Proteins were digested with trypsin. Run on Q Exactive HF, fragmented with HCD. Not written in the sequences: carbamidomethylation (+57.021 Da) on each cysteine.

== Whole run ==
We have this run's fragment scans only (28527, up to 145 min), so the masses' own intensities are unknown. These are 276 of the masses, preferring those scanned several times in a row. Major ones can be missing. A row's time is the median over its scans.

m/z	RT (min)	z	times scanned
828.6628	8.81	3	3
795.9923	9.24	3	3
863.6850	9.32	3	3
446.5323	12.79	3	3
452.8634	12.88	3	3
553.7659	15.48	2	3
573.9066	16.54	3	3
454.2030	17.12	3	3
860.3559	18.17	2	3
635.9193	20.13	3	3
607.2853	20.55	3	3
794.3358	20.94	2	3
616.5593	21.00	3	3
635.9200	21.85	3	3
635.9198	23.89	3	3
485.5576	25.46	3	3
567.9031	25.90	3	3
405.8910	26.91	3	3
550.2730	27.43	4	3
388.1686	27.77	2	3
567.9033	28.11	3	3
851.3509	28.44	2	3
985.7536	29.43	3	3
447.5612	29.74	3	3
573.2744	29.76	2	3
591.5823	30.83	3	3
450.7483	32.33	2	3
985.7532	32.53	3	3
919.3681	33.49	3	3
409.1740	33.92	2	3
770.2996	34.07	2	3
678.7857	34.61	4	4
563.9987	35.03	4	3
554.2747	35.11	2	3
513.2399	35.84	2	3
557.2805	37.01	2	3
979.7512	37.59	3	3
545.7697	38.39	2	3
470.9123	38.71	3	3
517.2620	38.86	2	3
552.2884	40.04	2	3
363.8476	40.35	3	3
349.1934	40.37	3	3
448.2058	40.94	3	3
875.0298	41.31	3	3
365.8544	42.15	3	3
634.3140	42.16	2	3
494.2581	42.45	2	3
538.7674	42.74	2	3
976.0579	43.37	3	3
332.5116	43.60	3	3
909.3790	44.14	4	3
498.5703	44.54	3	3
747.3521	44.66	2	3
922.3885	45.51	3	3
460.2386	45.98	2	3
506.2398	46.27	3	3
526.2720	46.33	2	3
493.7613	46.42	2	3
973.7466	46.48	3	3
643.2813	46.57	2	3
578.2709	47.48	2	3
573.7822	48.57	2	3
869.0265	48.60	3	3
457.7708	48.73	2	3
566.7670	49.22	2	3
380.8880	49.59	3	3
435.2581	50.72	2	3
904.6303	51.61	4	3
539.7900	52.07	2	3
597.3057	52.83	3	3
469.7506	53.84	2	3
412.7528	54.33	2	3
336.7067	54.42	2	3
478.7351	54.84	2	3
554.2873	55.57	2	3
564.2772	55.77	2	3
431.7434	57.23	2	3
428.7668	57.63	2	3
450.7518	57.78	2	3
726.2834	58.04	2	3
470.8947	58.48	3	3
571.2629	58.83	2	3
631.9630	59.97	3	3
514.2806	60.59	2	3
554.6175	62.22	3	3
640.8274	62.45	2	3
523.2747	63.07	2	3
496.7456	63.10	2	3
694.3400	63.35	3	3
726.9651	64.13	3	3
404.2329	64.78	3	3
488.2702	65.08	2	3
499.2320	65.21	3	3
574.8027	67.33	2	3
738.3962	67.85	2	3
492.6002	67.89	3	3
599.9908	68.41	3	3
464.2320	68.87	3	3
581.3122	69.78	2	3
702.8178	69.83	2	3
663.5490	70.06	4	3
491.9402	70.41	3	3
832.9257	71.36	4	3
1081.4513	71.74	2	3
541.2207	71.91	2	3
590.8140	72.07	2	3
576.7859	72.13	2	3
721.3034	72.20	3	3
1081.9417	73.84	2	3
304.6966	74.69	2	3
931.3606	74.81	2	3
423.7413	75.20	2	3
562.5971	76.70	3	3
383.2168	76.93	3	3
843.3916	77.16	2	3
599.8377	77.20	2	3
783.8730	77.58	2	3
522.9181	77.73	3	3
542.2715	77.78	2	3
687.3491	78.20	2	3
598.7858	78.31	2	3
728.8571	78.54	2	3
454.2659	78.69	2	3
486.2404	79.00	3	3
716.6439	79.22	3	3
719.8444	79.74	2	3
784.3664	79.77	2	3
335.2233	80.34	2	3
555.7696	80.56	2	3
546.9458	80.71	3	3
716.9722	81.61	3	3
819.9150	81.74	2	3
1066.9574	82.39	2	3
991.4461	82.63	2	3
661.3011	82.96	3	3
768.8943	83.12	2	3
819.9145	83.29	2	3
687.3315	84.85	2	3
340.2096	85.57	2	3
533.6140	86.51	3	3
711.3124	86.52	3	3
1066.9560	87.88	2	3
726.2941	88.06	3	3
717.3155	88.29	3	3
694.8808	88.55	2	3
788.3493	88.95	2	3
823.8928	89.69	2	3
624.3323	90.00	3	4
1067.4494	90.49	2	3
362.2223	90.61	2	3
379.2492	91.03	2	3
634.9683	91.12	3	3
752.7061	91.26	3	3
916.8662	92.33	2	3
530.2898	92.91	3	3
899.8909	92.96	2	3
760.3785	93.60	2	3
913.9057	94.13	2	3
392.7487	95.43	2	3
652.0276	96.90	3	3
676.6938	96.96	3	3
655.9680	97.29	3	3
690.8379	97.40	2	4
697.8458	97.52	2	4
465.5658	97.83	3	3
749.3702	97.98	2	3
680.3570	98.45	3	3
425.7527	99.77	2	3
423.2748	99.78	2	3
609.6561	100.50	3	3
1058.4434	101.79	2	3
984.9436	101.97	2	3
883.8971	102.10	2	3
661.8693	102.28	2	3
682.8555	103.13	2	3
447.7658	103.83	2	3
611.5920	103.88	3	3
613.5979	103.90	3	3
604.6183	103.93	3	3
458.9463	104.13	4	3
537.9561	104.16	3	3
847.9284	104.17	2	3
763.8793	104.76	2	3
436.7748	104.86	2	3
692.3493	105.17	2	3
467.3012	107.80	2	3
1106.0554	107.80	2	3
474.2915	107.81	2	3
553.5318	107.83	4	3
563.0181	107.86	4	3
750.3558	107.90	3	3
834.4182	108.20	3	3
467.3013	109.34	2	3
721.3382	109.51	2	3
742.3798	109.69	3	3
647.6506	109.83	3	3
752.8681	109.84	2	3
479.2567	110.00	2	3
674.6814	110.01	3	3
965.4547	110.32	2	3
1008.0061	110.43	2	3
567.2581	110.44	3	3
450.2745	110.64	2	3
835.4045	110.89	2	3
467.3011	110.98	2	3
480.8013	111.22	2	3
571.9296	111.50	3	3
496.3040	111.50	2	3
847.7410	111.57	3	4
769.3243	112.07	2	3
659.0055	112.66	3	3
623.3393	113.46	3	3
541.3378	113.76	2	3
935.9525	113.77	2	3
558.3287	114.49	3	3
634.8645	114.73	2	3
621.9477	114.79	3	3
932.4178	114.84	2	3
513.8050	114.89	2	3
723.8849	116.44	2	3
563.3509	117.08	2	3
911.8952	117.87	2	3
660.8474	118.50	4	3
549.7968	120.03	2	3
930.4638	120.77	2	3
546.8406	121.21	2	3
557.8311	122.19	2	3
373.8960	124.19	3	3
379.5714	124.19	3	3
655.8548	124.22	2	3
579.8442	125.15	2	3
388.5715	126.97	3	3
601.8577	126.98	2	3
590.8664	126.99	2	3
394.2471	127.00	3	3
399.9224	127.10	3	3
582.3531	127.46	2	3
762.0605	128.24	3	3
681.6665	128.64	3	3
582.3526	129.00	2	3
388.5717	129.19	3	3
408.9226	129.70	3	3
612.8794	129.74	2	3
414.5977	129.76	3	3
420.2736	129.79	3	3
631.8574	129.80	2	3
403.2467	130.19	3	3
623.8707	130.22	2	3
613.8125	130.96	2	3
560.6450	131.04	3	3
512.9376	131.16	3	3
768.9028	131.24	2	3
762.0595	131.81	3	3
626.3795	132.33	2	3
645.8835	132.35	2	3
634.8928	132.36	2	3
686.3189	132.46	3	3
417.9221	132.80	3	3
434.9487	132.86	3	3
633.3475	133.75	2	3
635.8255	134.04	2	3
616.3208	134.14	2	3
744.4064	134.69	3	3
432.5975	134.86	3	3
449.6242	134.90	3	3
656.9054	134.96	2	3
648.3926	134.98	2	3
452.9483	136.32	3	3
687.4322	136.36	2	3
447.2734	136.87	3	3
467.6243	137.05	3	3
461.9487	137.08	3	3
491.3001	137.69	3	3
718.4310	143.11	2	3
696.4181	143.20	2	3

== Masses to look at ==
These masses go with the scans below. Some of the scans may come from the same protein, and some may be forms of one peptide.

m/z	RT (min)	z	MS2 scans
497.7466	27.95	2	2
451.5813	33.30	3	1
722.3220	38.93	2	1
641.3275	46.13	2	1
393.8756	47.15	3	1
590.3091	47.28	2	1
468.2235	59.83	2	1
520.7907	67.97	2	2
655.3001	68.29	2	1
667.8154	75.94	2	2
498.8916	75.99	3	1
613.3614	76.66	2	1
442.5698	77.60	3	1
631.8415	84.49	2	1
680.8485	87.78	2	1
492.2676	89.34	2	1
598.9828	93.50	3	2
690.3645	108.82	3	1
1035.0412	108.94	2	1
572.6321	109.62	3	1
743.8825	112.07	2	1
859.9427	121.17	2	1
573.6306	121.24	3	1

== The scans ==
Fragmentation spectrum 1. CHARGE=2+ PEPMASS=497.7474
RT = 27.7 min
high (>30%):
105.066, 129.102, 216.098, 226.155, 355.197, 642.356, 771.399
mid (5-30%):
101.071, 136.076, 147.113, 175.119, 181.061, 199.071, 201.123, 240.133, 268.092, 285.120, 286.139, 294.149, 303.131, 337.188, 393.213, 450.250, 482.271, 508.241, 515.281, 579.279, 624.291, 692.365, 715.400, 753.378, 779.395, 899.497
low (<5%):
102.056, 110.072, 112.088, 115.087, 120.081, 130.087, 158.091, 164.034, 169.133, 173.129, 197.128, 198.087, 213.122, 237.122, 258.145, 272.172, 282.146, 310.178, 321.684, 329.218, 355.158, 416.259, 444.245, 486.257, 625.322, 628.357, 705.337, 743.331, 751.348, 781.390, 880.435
Assigned peaks:
  101.071 imm. Q
  129.102 y1-H2O
  130.087 y1-NH3
  147.113 y1
  198.087 b2-H2O
  199.071 b2-NH3
  216.098 b2
  285.120 b3-H2O
  286.139 int. ADV
  294.149 y2
  303.131 b3
  329.218 y3-CH4SO
  393.213 y3
  444.245 y4-CH4SO
  508.241 y4
  515.281 y5-CH4SO
  579.279 y5
  692.365 y6
  715.400 y7-CH4SO
  779.395 y7
Ranked matches:
  SQSIADVM[Oxidation]K (99%)

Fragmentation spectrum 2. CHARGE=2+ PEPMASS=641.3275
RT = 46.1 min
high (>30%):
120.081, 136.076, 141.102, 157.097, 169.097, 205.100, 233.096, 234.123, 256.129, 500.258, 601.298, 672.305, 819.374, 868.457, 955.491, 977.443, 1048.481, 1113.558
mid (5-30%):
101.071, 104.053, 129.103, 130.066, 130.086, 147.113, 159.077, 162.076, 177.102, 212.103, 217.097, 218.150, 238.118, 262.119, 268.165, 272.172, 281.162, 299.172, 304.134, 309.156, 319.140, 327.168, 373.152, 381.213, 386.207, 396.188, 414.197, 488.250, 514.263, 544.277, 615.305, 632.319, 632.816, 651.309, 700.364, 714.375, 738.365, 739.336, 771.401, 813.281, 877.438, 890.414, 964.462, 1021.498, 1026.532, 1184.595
Assigned peaks:
  129.103 y1-H2O
  130.086 y1-NH3
  136.076 imm. Y
  141.102 a2
  147.113 y1
  157.097 int. VG
  159.077 int. AS
  169.097 b2
  218.150 y2
  238.118 b3-H2O
  256.129 b3
  268.165 int. PAV
  299.172 a4
  309.156 b4-H2O
  327.168 b4
  381.213 y3
  386.207 y7²⁺
  396.188 b5-H2O
  414.197 b5
  488.250 int. PAVGY
  544.277 y4
  601.298 y5
  632.319 precursor-H2O²⁺
  632.816 precursor-NH3²⁺
  700.364 y6
  771.401 y7
  868.457 y8
  955.491 y9
  1026.532 y10
  1113.558 y11
  1184.595 y12
Ranked matches:
  PASASPAVGYYAK (99%)

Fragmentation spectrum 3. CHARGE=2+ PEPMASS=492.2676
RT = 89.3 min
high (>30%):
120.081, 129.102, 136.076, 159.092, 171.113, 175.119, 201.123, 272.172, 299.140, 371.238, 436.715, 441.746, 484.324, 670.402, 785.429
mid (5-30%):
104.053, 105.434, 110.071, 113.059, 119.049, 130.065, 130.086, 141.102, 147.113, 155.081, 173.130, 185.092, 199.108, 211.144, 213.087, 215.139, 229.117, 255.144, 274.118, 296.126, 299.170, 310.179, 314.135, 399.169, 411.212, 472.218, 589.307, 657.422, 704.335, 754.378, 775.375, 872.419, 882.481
Assigned peaks:
  159.092 imm. W
  171.113 a2
  175.119 y1
  185.092 int. PD-CO
  199.108 b2
  213.087 int. PD
  255.144 y2-NH3
  272.172 y2
  296.126 b3-H2O
  314.135 b3
  371.238 y3
  399.169 int. PDW
  441.746 y7²⁺
  484.324 y4
  670.402 y5
  785.429 y6
  882.481 y7
Ranked matches:
  TPDWLVPR (99%)

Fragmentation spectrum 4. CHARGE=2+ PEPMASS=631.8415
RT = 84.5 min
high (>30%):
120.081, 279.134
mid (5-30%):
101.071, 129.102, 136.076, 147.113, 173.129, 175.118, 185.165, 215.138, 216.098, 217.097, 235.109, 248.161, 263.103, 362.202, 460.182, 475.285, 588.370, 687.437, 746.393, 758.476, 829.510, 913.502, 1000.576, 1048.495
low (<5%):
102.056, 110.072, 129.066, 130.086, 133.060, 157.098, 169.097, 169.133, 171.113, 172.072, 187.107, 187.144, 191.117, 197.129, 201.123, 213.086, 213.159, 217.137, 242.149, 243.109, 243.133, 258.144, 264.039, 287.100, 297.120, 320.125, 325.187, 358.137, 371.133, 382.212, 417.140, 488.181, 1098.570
Assigned peaks:
  120.081 imm. F
  129.102 y1-H2O
  130.086 y1-NH3
  147.113 y1
  171.113 int. AV
  172.072 int. GN
  185.165 int. VL-CO
  213.159 int. VL
  216.098 int. NT
  235.109 a2
  242.149 int. AAV
  243.109 int. GNA
  248.161 y2
  263.103 b2
  287.100 int. DGN
  320.125 b3
  358.137 int. DGNA
  362.202 y3
  417.140 b4-NH3
  475.285 y4
  488.181 b5-NH3
  588.370 y5
  687.437 y6
  758.476 y7
  829.510 y8
  1000.576 y10
  1098.570 b11-H2O
Ranked matches:
  FDGNAAVLLNTK (99%)

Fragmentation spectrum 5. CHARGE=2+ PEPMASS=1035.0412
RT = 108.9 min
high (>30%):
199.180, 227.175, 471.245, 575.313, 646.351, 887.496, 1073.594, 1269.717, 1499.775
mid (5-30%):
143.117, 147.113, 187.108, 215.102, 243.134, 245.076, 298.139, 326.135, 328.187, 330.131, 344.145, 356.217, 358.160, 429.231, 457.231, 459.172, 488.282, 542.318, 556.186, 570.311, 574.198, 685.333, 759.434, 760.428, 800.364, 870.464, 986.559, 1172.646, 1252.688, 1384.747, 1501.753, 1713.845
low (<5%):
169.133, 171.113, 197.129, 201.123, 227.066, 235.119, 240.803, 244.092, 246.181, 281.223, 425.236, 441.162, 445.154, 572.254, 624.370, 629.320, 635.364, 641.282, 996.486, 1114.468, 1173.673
Assigned peaks:
  147.113 y1
  169.133 int. PV-CO
  187.108 int. VS
  197.129 int. PV
  199.180 a2
  215.102 int. DV
  227.066 int. ED-H2O
  227.175 b2
  243.134 int. LE
  245.076 int. ED
  246.181 y2
  326.135 int. EDV-H2O
  330.131 int. DVD
  344.145 int. EDV
  356.217 b3
  358.160 int. LED
  445.154 int. DVDD
  457.231 int. LEDV
  459.172 int. EDVD
  471.245 b4
  488.282 y4
  542.318 a5
  570.311 b5
  575.313 y5
  624.370 int. PVSVQL
  629.320 y6-NH3
  635.364 y12²⁺
  646.351 y6
  685.333 b6
  759.434 y7
  800.364 b7
  870.464 y8-NH3
  887.496 y8
  986.559 y9
  996.486 b9
  1073.594 y10
  1252.688 y12-NH3
  1269.717 y12
  1384.747 y13
  1499.775 y14
  1713.845 y16
Ranked matches:
  LLEDVDDPVSVQLASNQVK (99%)

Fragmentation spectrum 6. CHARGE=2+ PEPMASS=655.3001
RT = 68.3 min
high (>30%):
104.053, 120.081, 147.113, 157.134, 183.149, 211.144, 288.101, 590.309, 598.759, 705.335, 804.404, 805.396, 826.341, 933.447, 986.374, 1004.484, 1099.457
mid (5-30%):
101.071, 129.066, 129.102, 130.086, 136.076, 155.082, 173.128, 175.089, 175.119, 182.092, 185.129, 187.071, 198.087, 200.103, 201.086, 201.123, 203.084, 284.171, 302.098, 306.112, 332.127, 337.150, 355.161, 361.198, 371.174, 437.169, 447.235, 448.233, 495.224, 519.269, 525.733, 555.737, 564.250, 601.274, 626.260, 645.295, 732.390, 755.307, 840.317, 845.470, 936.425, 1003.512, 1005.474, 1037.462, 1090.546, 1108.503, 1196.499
Assigned peaks:
  104.053 imm. M
  129.102 y1-H2O
  130.086 y1-NH3
  147.113 y1
  183.149 a2
  211.144 b2
  332.127 int. AEM
  371.174 int. PLC
  495.224 y4
  598.759 y10²⁺
  626.260 y5
  755.307 y6
  826.341 y7
  986.374 y8
  1099.457 y9
  1196.499 y10
Ranked matches:
  LPLCAEMCSTK (99%)

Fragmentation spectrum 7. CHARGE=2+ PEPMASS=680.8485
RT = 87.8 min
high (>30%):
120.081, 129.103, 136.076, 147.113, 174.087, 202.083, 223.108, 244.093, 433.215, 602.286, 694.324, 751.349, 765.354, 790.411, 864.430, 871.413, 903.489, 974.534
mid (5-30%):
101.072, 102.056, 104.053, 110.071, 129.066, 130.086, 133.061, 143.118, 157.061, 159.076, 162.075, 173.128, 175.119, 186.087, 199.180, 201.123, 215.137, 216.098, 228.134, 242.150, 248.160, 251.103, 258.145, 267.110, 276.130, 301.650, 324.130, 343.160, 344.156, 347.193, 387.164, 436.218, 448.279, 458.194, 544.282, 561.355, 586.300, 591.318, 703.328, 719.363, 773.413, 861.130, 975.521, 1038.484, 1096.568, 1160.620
Assigned peaks:
  101.072 imm. Q
  102.056 imm. E
  104.053 imm. M
  129.103 y1-H2O
  130.086 y1-NH3
  147.113 y1
  174.087 a2
  202.083 b2
  258.145 y2-H2O
  344.156 int. SGQA
  347.193 y3
  387.164 b4
  458.194 b5
  591.318 y5
  719.363 y6
  790.411 y7
  903.489 y8
  974.534 y9
Ranked matches:
  NSGQAIAQMLAEK (99%)

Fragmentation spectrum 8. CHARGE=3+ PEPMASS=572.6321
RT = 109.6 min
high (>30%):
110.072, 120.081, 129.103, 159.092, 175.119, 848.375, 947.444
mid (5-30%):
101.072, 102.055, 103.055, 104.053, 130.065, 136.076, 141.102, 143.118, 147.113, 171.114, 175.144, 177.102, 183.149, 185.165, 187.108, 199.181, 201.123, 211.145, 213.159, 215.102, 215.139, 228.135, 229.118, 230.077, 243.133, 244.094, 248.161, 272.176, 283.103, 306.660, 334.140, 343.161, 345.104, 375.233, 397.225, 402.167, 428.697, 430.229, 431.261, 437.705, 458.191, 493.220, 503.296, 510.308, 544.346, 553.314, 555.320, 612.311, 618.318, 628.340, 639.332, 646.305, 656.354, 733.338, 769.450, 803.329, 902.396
Assigned peaks:
  101.072 imm. Q
  104.053 imm. M
  159.092 imm. W
  175.119 y1
  375.233 y3
  397.225 int. PIW
  503.296 y4
  510.308 int. PIWI
  618.318 y5
  639.332 b5-NH3
  656.354 b5
  733.338 y6
  769.450 b6
  848.375 y7
  947.444 y8
Ranked matches:
  MKPIWIVDDDQSIR (99%)

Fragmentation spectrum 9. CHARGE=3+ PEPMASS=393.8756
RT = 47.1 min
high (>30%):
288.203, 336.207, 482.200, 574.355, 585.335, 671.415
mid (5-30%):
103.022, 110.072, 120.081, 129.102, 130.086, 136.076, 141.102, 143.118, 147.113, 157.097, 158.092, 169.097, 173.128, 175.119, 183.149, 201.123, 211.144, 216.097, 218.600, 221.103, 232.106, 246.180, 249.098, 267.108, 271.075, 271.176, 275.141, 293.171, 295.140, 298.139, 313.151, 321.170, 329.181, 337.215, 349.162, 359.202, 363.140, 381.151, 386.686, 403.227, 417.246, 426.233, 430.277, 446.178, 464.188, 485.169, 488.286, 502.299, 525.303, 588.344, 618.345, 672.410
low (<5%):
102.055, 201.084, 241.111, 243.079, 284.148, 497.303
Assigned peaks:
  102.055 a1
  110.072 imm. H
  158.092 y1-NH3
  175.119 y1
  249.098 b2-H2O
  267.108 b2
  271.176 y2-NH3
  288.203 y2
  293.171 y5²⁺
  298.139 int. PAE
  329.181 int. NTI
  363.140 b3-H2O
  381.151 b3
  417.246 y3
  426.233 int. NTIP
  464.188 b4-H2O
  482.200 b4
  488.286 y4
  585.335 y5
Ranked matches:
  EHNTIPAELR (99%)

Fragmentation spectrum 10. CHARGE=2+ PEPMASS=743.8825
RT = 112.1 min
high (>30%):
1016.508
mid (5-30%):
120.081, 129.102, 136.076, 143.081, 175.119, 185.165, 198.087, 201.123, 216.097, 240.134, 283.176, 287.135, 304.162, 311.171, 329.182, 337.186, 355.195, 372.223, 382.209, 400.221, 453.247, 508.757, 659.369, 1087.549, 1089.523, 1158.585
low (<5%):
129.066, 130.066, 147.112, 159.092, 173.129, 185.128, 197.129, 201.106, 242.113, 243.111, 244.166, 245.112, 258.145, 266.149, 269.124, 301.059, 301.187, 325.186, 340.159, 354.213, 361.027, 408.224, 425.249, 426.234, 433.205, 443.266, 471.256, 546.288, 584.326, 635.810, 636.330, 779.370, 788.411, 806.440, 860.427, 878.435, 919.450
Assigned peaks:
  129.066 b2
  143.081 int. AA
  173.129 int. SL-CO
  175.119 y1
  185.128 int. LA
  198.087 b3-H2O
  201.123 int. SL
  216.097 b3
  240.134 int. AAP
  258.145 int. GSL
  287.135 y2-NH3
  301.187 a4
  304.162 y2
  311.171 b4-H2O
  329.182 b4
  372.223 a5
  382.209 b5-H2O
  400.221 b5
  433.205 y3
  453.247 b6-H2O
  471.256 b6
  508.757 y8²⁺
  546.288 y4
  636.330 y11²⁺
  659.369 y5
  788.411 y6
  919.450 y7
  1016.508 y8
  1087.549 y9
  1158.585 y10
Ranked matches:
  AGSLAAPMEIIEER (99%)

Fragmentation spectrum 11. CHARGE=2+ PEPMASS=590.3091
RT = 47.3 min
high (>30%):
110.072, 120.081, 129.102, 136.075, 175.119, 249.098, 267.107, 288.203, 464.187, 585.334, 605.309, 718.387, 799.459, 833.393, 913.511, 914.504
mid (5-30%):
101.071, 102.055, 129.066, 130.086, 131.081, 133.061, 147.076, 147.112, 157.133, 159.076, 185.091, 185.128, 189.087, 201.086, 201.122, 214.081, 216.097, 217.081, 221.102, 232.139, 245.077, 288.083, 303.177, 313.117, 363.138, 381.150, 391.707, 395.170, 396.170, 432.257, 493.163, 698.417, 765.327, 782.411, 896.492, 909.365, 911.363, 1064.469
Same neutral mass as scan 9, at another charge and at about the same time. Shared peaks include that scan's b2, b3, y1, y2 and y5.
Assigned peaks:
  102.055 a1
  110.072 imm. H
  175.119 y1
  201.086 int. AE
  216.097 int. NT
  249.098 b2-H2O
  267.107 b2
  288.203 y2
  363.138 b3-H2O
  381.150 b3
  464.187 b4-H2O
  585.334 y5
  698.417 y6
  799.459 y7
  896.492 y8-NH3
  913.511 y8
Ranked matches:
  EHNTIPAELR (99%)

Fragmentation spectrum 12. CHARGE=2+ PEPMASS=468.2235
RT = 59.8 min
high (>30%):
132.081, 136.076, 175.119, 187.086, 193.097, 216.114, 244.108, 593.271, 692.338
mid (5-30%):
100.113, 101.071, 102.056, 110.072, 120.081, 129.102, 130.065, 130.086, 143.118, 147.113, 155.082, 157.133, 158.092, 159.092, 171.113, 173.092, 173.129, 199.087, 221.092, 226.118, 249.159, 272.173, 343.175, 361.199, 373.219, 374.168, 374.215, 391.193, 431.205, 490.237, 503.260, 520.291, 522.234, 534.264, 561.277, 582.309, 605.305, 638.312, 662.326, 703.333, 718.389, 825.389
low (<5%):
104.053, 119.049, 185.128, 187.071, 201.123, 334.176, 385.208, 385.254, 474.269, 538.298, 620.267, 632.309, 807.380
Assigned peaks:
  104.053 imm. M
  143.118 int. VA-CO
  158.092 y1-NH3
  159.092 imm. W
  171.113 int. VA
  175.119 y1
  216.114 a2
  244.108 b2
  343.175 b3
  374.168 y3-NH3
  391.193 y3
  522.234 y4
  593.271 y5
  692.338 y6
Ranked matches:
  GWVAMTDR (98%)

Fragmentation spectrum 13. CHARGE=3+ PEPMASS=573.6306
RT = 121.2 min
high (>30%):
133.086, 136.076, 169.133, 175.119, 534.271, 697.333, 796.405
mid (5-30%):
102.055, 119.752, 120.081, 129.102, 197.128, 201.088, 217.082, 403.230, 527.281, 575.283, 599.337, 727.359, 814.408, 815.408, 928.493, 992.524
Assigned peaks:
  102.055 imm. E
  136.076 imm. Y
  169.133 int. PV-CO
  175.119 y1
  197.128 int. PV
  201.088 int. EA
  403.230 y3
  527.281 b5
  534.271 y4
  697.333 y5
  727.359 b7
  796.405 y6
  992.524 y8
Ranked matches:
  INEAVAEPVVYMIDR (99%)

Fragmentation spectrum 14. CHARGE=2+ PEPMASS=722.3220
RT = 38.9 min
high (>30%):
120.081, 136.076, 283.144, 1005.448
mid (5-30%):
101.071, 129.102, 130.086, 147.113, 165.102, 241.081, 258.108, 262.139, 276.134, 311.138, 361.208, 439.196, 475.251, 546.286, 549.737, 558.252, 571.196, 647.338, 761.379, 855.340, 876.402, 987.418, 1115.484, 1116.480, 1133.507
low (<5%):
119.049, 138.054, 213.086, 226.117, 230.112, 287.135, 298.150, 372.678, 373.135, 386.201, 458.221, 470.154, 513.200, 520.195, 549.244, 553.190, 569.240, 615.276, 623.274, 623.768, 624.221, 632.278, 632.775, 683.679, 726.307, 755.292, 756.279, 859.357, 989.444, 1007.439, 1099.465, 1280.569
Assigned peaks:
  101.071 imm. Q
  120.081 imm. F
  129.102 y1-H2O
  130.086 y1-NH3
  136.076 imm. Y
  147.113 y1
  230.112 int. QE-CO
  258.108 int. QE
  262.139 y2
  276.134 int. FQ
  283.144 a2
  287.135 int. NTA
  311.138 b2
  361.208 y3
  372.678 y7-NH3²⁺
  373.135 int. QED
  386.201 int. TANV
  439.196 b3
  458.221 y4-NH3
  475.251 y4
  546.286 y5
  558.252 y10-H2O²⁺
  632.278 y11-NH3²⁺
  632.775 y11-NH3²⁺ M+1
  647.338 y6
  761.379 y7
  876.402 y8
  1005.448 y9
  1115.484 y10-H2O
  1116.480 y10-NH3
  1133.507 y10
  1280.569 y11
Ranked matches:
  YFQEDNTANVDK (99%)

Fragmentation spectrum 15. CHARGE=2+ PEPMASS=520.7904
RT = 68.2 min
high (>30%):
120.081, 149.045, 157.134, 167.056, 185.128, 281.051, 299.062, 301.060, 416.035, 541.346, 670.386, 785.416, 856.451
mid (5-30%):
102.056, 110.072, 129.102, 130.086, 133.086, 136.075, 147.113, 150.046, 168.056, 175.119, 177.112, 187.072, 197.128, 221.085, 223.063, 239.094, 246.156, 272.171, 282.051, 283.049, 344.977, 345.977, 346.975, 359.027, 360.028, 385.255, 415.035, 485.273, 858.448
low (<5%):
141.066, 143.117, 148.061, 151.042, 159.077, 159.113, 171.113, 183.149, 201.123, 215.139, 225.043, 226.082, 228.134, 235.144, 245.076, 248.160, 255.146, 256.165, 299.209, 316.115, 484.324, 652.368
Assigned peaks:
  102.056 imm. E
  157.134 a2
  175.119 y1
  185.128 b2
  255.146 y2-NH3
  256.165 b3
  272.171 y2
  316.115 int. ADE
  385.255 y3
  484.324 y4
  485.273 y9²⁺
  541.346 y5
  670.386 y6
  785.416 y7
  856.451 y8
Ranked matches:
  ALADEGVLPR (99%)

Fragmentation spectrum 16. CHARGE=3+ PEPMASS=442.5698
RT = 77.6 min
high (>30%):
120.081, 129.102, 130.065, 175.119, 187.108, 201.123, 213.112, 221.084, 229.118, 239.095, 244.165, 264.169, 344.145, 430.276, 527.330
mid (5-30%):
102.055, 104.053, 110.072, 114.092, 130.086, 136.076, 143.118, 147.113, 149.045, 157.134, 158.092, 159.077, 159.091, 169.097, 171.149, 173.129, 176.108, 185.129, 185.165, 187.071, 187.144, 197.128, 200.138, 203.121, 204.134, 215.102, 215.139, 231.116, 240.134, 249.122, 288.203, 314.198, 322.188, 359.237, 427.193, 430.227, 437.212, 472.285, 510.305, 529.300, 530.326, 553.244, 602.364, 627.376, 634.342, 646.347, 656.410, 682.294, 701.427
Assigned peaks:
  110.072 imm. H
  158.092 y1-NH3
  159.091 imm. W
  175.119 y1
  240.134 int. PAA
  264.169 y5²⁺
  288.203 y2
  359.237 y3
  427.193 b4
  430.276 y4
  510.305 y5-NH3
  527.330 y5
  682.294 b6-H2O
Ranked matches:
  TTHSWSVPAALR (99%)

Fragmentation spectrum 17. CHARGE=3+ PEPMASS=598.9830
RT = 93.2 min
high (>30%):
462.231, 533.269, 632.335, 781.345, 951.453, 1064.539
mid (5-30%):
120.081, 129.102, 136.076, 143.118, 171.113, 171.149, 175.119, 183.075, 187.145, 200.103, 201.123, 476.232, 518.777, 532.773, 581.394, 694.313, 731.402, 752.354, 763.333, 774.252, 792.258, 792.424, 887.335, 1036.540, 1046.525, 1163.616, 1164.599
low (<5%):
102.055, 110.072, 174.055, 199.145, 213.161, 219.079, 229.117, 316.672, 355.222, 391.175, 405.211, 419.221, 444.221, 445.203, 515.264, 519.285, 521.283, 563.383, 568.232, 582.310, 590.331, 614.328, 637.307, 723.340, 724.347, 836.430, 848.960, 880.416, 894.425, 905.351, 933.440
Assigned peaks:
  102.055 imm. E
  110.072 imm. H
  143.118 int. VA-CO
  171.113 int. VA
  171.149 int. VV-CO
  175.119 y1
  183.075 b2-NH3
  199.145 int. VV
  200.103 b2
  201.123 int. DL-CO
  213.161 int. LV
  229.117 int. DL
  316.672 y6²⁺
  405.211 y3
  444.221 y4-H2O
  445.203 y4-NH3
  462.231 y4
  476.232 b9²⁺
  521.283 b5
  532.773 b10²⁺
  533.269 y5
  582.310 b11²⁺
  614.328 y6-H2O
  632.335 y6
  723.340 b7
  731.402 y7
  836.430 b8
  933.440 b9-H2O
  951.453 b9
  1036.540 a10
  1046.525 b10-H2O
  1064.539 b10
  1163.616 b11
Ranked matches:
  AQLAHSDLDLVVAGTER (99%)

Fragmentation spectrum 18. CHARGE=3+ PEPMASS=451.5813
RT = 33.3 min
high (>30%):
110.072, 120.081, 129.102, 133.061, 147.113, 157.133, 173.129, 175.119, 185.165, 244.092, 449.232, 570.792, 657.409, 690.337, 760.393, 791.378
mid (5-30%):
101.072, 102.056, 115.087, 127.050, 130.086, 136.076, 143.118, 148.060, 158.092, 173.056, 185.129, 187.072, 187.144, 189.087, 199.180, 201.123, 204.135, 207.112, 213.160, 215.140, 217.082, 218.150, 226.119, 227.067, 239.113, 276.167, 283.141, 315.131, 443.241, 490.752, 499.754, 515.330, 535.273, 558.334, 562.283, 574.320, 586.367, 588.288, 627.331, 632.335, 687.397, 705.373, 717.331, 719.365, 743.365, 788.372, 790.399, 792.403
Assigned peaks:
  101.072 imm. Q
  102.056 imm. E
  110.072 imm. H
  158.092 y1-NH3
  175.119 y1
  185.165 a2
  213.160 b2
  276.167 y2
  449.232 y7²⁺
  490.752 y8-H2O²⁺
  499.754 y8²⁺
  535.273 y9²⁺
  562.283 y10-NH3²⁺
  570.792 y10²⁺
  627.331 y11²⁺
  632.335 y5
  743.365 y6-NH3
  760.393 y6
Ranked matches:
  VIAATHQNLETR (99%)

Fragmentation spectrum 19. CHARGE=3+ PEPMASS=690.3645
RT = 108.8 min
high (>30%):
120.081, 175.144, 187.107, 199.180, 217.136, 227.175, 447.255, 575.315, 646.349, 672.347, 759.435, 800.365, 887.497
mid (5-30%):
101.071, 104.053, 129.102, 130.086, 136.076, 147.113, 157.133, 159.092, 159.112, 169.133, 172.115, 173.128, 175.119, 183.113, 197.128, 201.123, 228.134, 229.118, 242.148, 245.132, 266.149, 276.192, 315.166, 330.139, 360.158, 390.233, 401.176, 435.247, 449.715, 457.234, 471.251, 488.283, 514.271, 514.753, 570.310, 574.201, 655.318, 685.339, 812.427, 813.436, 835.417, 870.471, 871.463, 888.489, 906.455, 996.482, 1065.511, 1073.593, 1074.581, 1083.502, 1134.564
The same neutral mass as scan 5, in a different charge state and at about the same time. The peaks in common include scan 5's b9, y1, y4, y5, y6, y7, y8 and y10.
Assigned peaks:
  101.071 imm. Q
  129.102 y1-H2O
  130.086 y1-NH3
  147.113 y1
  159.112 int. VS-CO
  169.133 int. PV-CO
  187.107 int. VS
  197.128 int. PV
  199.180 a2
  227.175 b2
  228.134 int. VQ
  242.148 int. QL
  315.166 y6-NH3²⁺
  330.139 int. SNQ
  401.176 int. ASNQ
  435.247 y8-H2O²⁺
  471.251 b4
  488.283 y4
  570.310 b5
  575.315 y5
  646.349 y6
  685.339 b6
  759.435 y7
  800.365 b7
  870.471 y8-NH3
  887.497 y8
  996.482 b9
  1065.511 b10-H2O
  1073.593 y10
Ranked matches:
  LLEDVDDPVSVQLASNQVK (99%)
Apparently also in the isolation window: MLDLAYPEDIAK, charge 2, m/z 689.85; its peaks: b2 245.132, b3 360.158, y7 835.417, y8 906.455, y10 1134.564

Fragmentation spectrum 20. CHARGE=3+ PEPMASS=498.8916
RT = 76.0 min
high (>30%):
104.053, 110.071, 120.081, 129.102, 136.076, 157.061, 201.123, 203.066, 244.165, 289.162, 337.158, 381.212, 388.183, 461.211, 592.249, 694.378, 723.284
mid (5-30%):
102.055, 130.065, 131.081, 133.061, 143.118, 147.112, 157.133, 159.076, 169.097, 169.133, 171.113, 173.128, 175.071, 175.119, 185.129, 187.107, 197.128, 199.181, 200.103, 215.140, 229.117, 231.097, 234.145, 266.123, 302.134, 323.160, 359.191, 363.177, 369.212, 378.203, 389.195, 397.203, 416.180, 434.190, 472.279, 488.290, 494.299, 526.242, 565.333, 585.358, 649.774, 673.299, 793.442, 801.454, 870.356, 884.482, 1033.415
Assigned peaks:
  104.053 imm. M
  110.071 imm. H
  120.081 imm. F
  136.076 imm. Y
  169.133 a2
  175.119 y1
  197.128 b2
  266.123 int. AGH
  289.162 y2
  363.177 int. PAGH
  461.211 y4
  526.242 int. PAGHY
  592.249 y5
  649.774 y11²⁺
  723.284 y6
  870.356 y7
  1033.415 y8
Ranked matches:
  VPAGHYFMMGDNR (99%)
Apparently also in the isolation window: SDVEAIFSK, charge 2, m/z 498.26; its peaks: y1 147.112, b2 203.066, y2 234.145, b3 302.134, y3 381.212, y4 494.299, y5 565.333, y6 694.378, y7 793.442

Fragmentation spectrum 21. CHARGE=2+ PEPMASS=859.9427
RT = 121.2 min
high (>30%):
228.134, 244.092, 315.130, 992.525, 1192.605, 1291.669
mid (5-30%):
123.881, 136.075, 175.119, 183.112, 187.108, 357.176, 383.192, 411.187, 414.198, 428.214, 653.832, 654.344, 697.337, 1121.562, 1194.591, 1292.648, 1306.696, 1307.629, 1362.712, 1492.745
The same neutral mass as scan 13, in a different charge state and at about the same time. The peaks in common include that scan's y1, y5 and y8.
Assigned peaks:
  136.075 imm. Y
  175.119 y1
  228.134 b2
  244.092 int. NE
  315.130 int. NEA
  357.176 b3
  411.187 b4-NH3
  414.198 int. NEAV
  428.214 b4
  697.337 y5
  992.525 y8
  1121.562 y9
  1192.605 y10
  1291.669 y11
  1362.712 y12
Ranked matches:
  INEAVAEPVVYMIDR (99%)

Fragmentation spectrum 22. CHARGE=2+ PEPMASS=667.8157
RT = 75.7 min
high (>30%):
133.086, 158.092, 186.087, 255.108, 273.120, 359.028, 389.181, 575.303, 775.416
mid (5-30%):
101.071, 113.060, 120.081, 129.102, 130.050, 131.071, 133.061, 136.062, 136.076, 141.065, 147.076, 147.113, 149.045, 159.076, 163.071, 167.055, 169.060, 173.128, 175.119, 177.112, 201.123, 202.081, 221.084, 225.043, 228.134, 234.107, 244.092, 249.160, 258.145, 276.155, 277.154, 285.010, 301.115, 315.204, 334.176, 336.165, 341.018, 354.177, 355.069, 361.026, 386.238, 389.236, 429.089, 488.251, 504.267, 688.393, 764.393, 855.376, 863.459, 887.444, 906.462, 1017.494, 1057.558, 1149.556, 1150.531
Assigned peaks:
  101.071 imm. Q
  129.102 y1-H2O
  147.113 y1
  158.092 a2
  169.060 b2-NH3
  186.087 b2
  258.145 y2-H2O
  273.120 a3
  276.155 y2
  301.115 b3
  389.236 y3
  504.267 y4
  575.303 y5
  688.393 y6
  775.416 y7
  906.462 y8
  1017.494 y9-NH3
  1149.556 y10
Ranked matches:
  NADQMSLADIEK (99%)

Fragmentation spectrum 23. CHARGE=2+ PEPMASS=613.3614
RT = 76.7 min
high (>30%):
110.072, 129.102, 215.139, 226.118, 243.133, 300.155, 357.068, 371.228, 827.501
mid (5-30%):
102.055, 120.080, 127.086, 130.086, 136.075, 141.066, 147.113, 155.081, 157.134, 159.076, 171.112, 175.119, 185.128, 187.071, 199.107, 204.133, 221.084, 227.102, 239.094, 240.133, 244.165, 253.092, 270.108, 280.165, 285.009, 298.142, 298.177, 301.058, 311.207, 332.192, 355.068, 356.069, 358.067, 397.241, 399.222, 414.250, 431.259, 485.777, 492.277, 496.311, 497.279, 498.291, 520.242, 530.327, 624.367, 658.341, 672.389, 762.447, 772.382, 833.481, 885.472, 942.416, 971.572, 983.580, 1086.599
Assigned peaks:
  102.055 imm. E
  129.102 y1-H2O
  130.086 y1-NH3
  147.113 y1
  204.133 y2
  215.139 a2
  243.133 b2
  280.165 int. VPT-H2O
  298.177 int. VPT
  300.155 b3
  332.192 y3
  371.228 a4
  397.241 int. VPTV
  399.222 b4
  414.250 y8²⁺
  431.259 y4
  496.311 int. PTVVV
  530.327 y5
  624.367 int. PTVVVQ
  827.501 y8
  983.580 y10
Ranked matches:
  IEGVPTVVVQGK (99%)

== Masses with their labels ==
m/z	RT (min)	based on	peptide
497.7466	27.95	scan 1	SQSIADVM[Oxidation]K
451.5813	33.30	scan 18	VIAATHQNLETR
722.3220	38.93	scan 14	YFQEDNTANVDK
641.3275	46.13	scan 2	PASASPAVGYYAK
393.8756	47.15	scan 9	EHNTIPAELR
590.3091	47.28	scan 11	EHNTIPAELR
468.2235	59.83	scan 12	GWVAMTDR
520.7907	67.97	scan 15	ALADEGVLPR
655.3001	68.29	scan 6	LPLCAEMCSTK
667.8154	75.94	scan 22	NADQMSLADIEK
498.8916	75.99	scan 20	VPAGHYFMMGDNR
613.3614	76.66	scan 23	IEGVPTVVVQGK
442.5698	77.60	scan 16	TTHSWSVPAALR
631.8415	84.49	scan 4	FDGNAAVLLNTK
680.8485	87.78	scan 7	NSGQAIAQMLAEK
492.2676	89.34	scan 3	TPDWLVPR
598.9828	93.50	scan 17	AQLAHSDLDLVVAGTER
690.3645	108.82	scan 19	LLEDVDDPVSVQLASNQVK
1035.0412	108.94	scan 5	LLEDVDDPVSVQLASNQVK
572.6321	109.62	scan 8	MKPIWIVDDDQSIR
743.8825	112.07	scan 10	AGSLAAPMEIIEER
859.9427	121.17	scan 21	INEAVAEPVVYMIDR
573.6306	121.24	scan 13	INEAVAEPVVYMIDR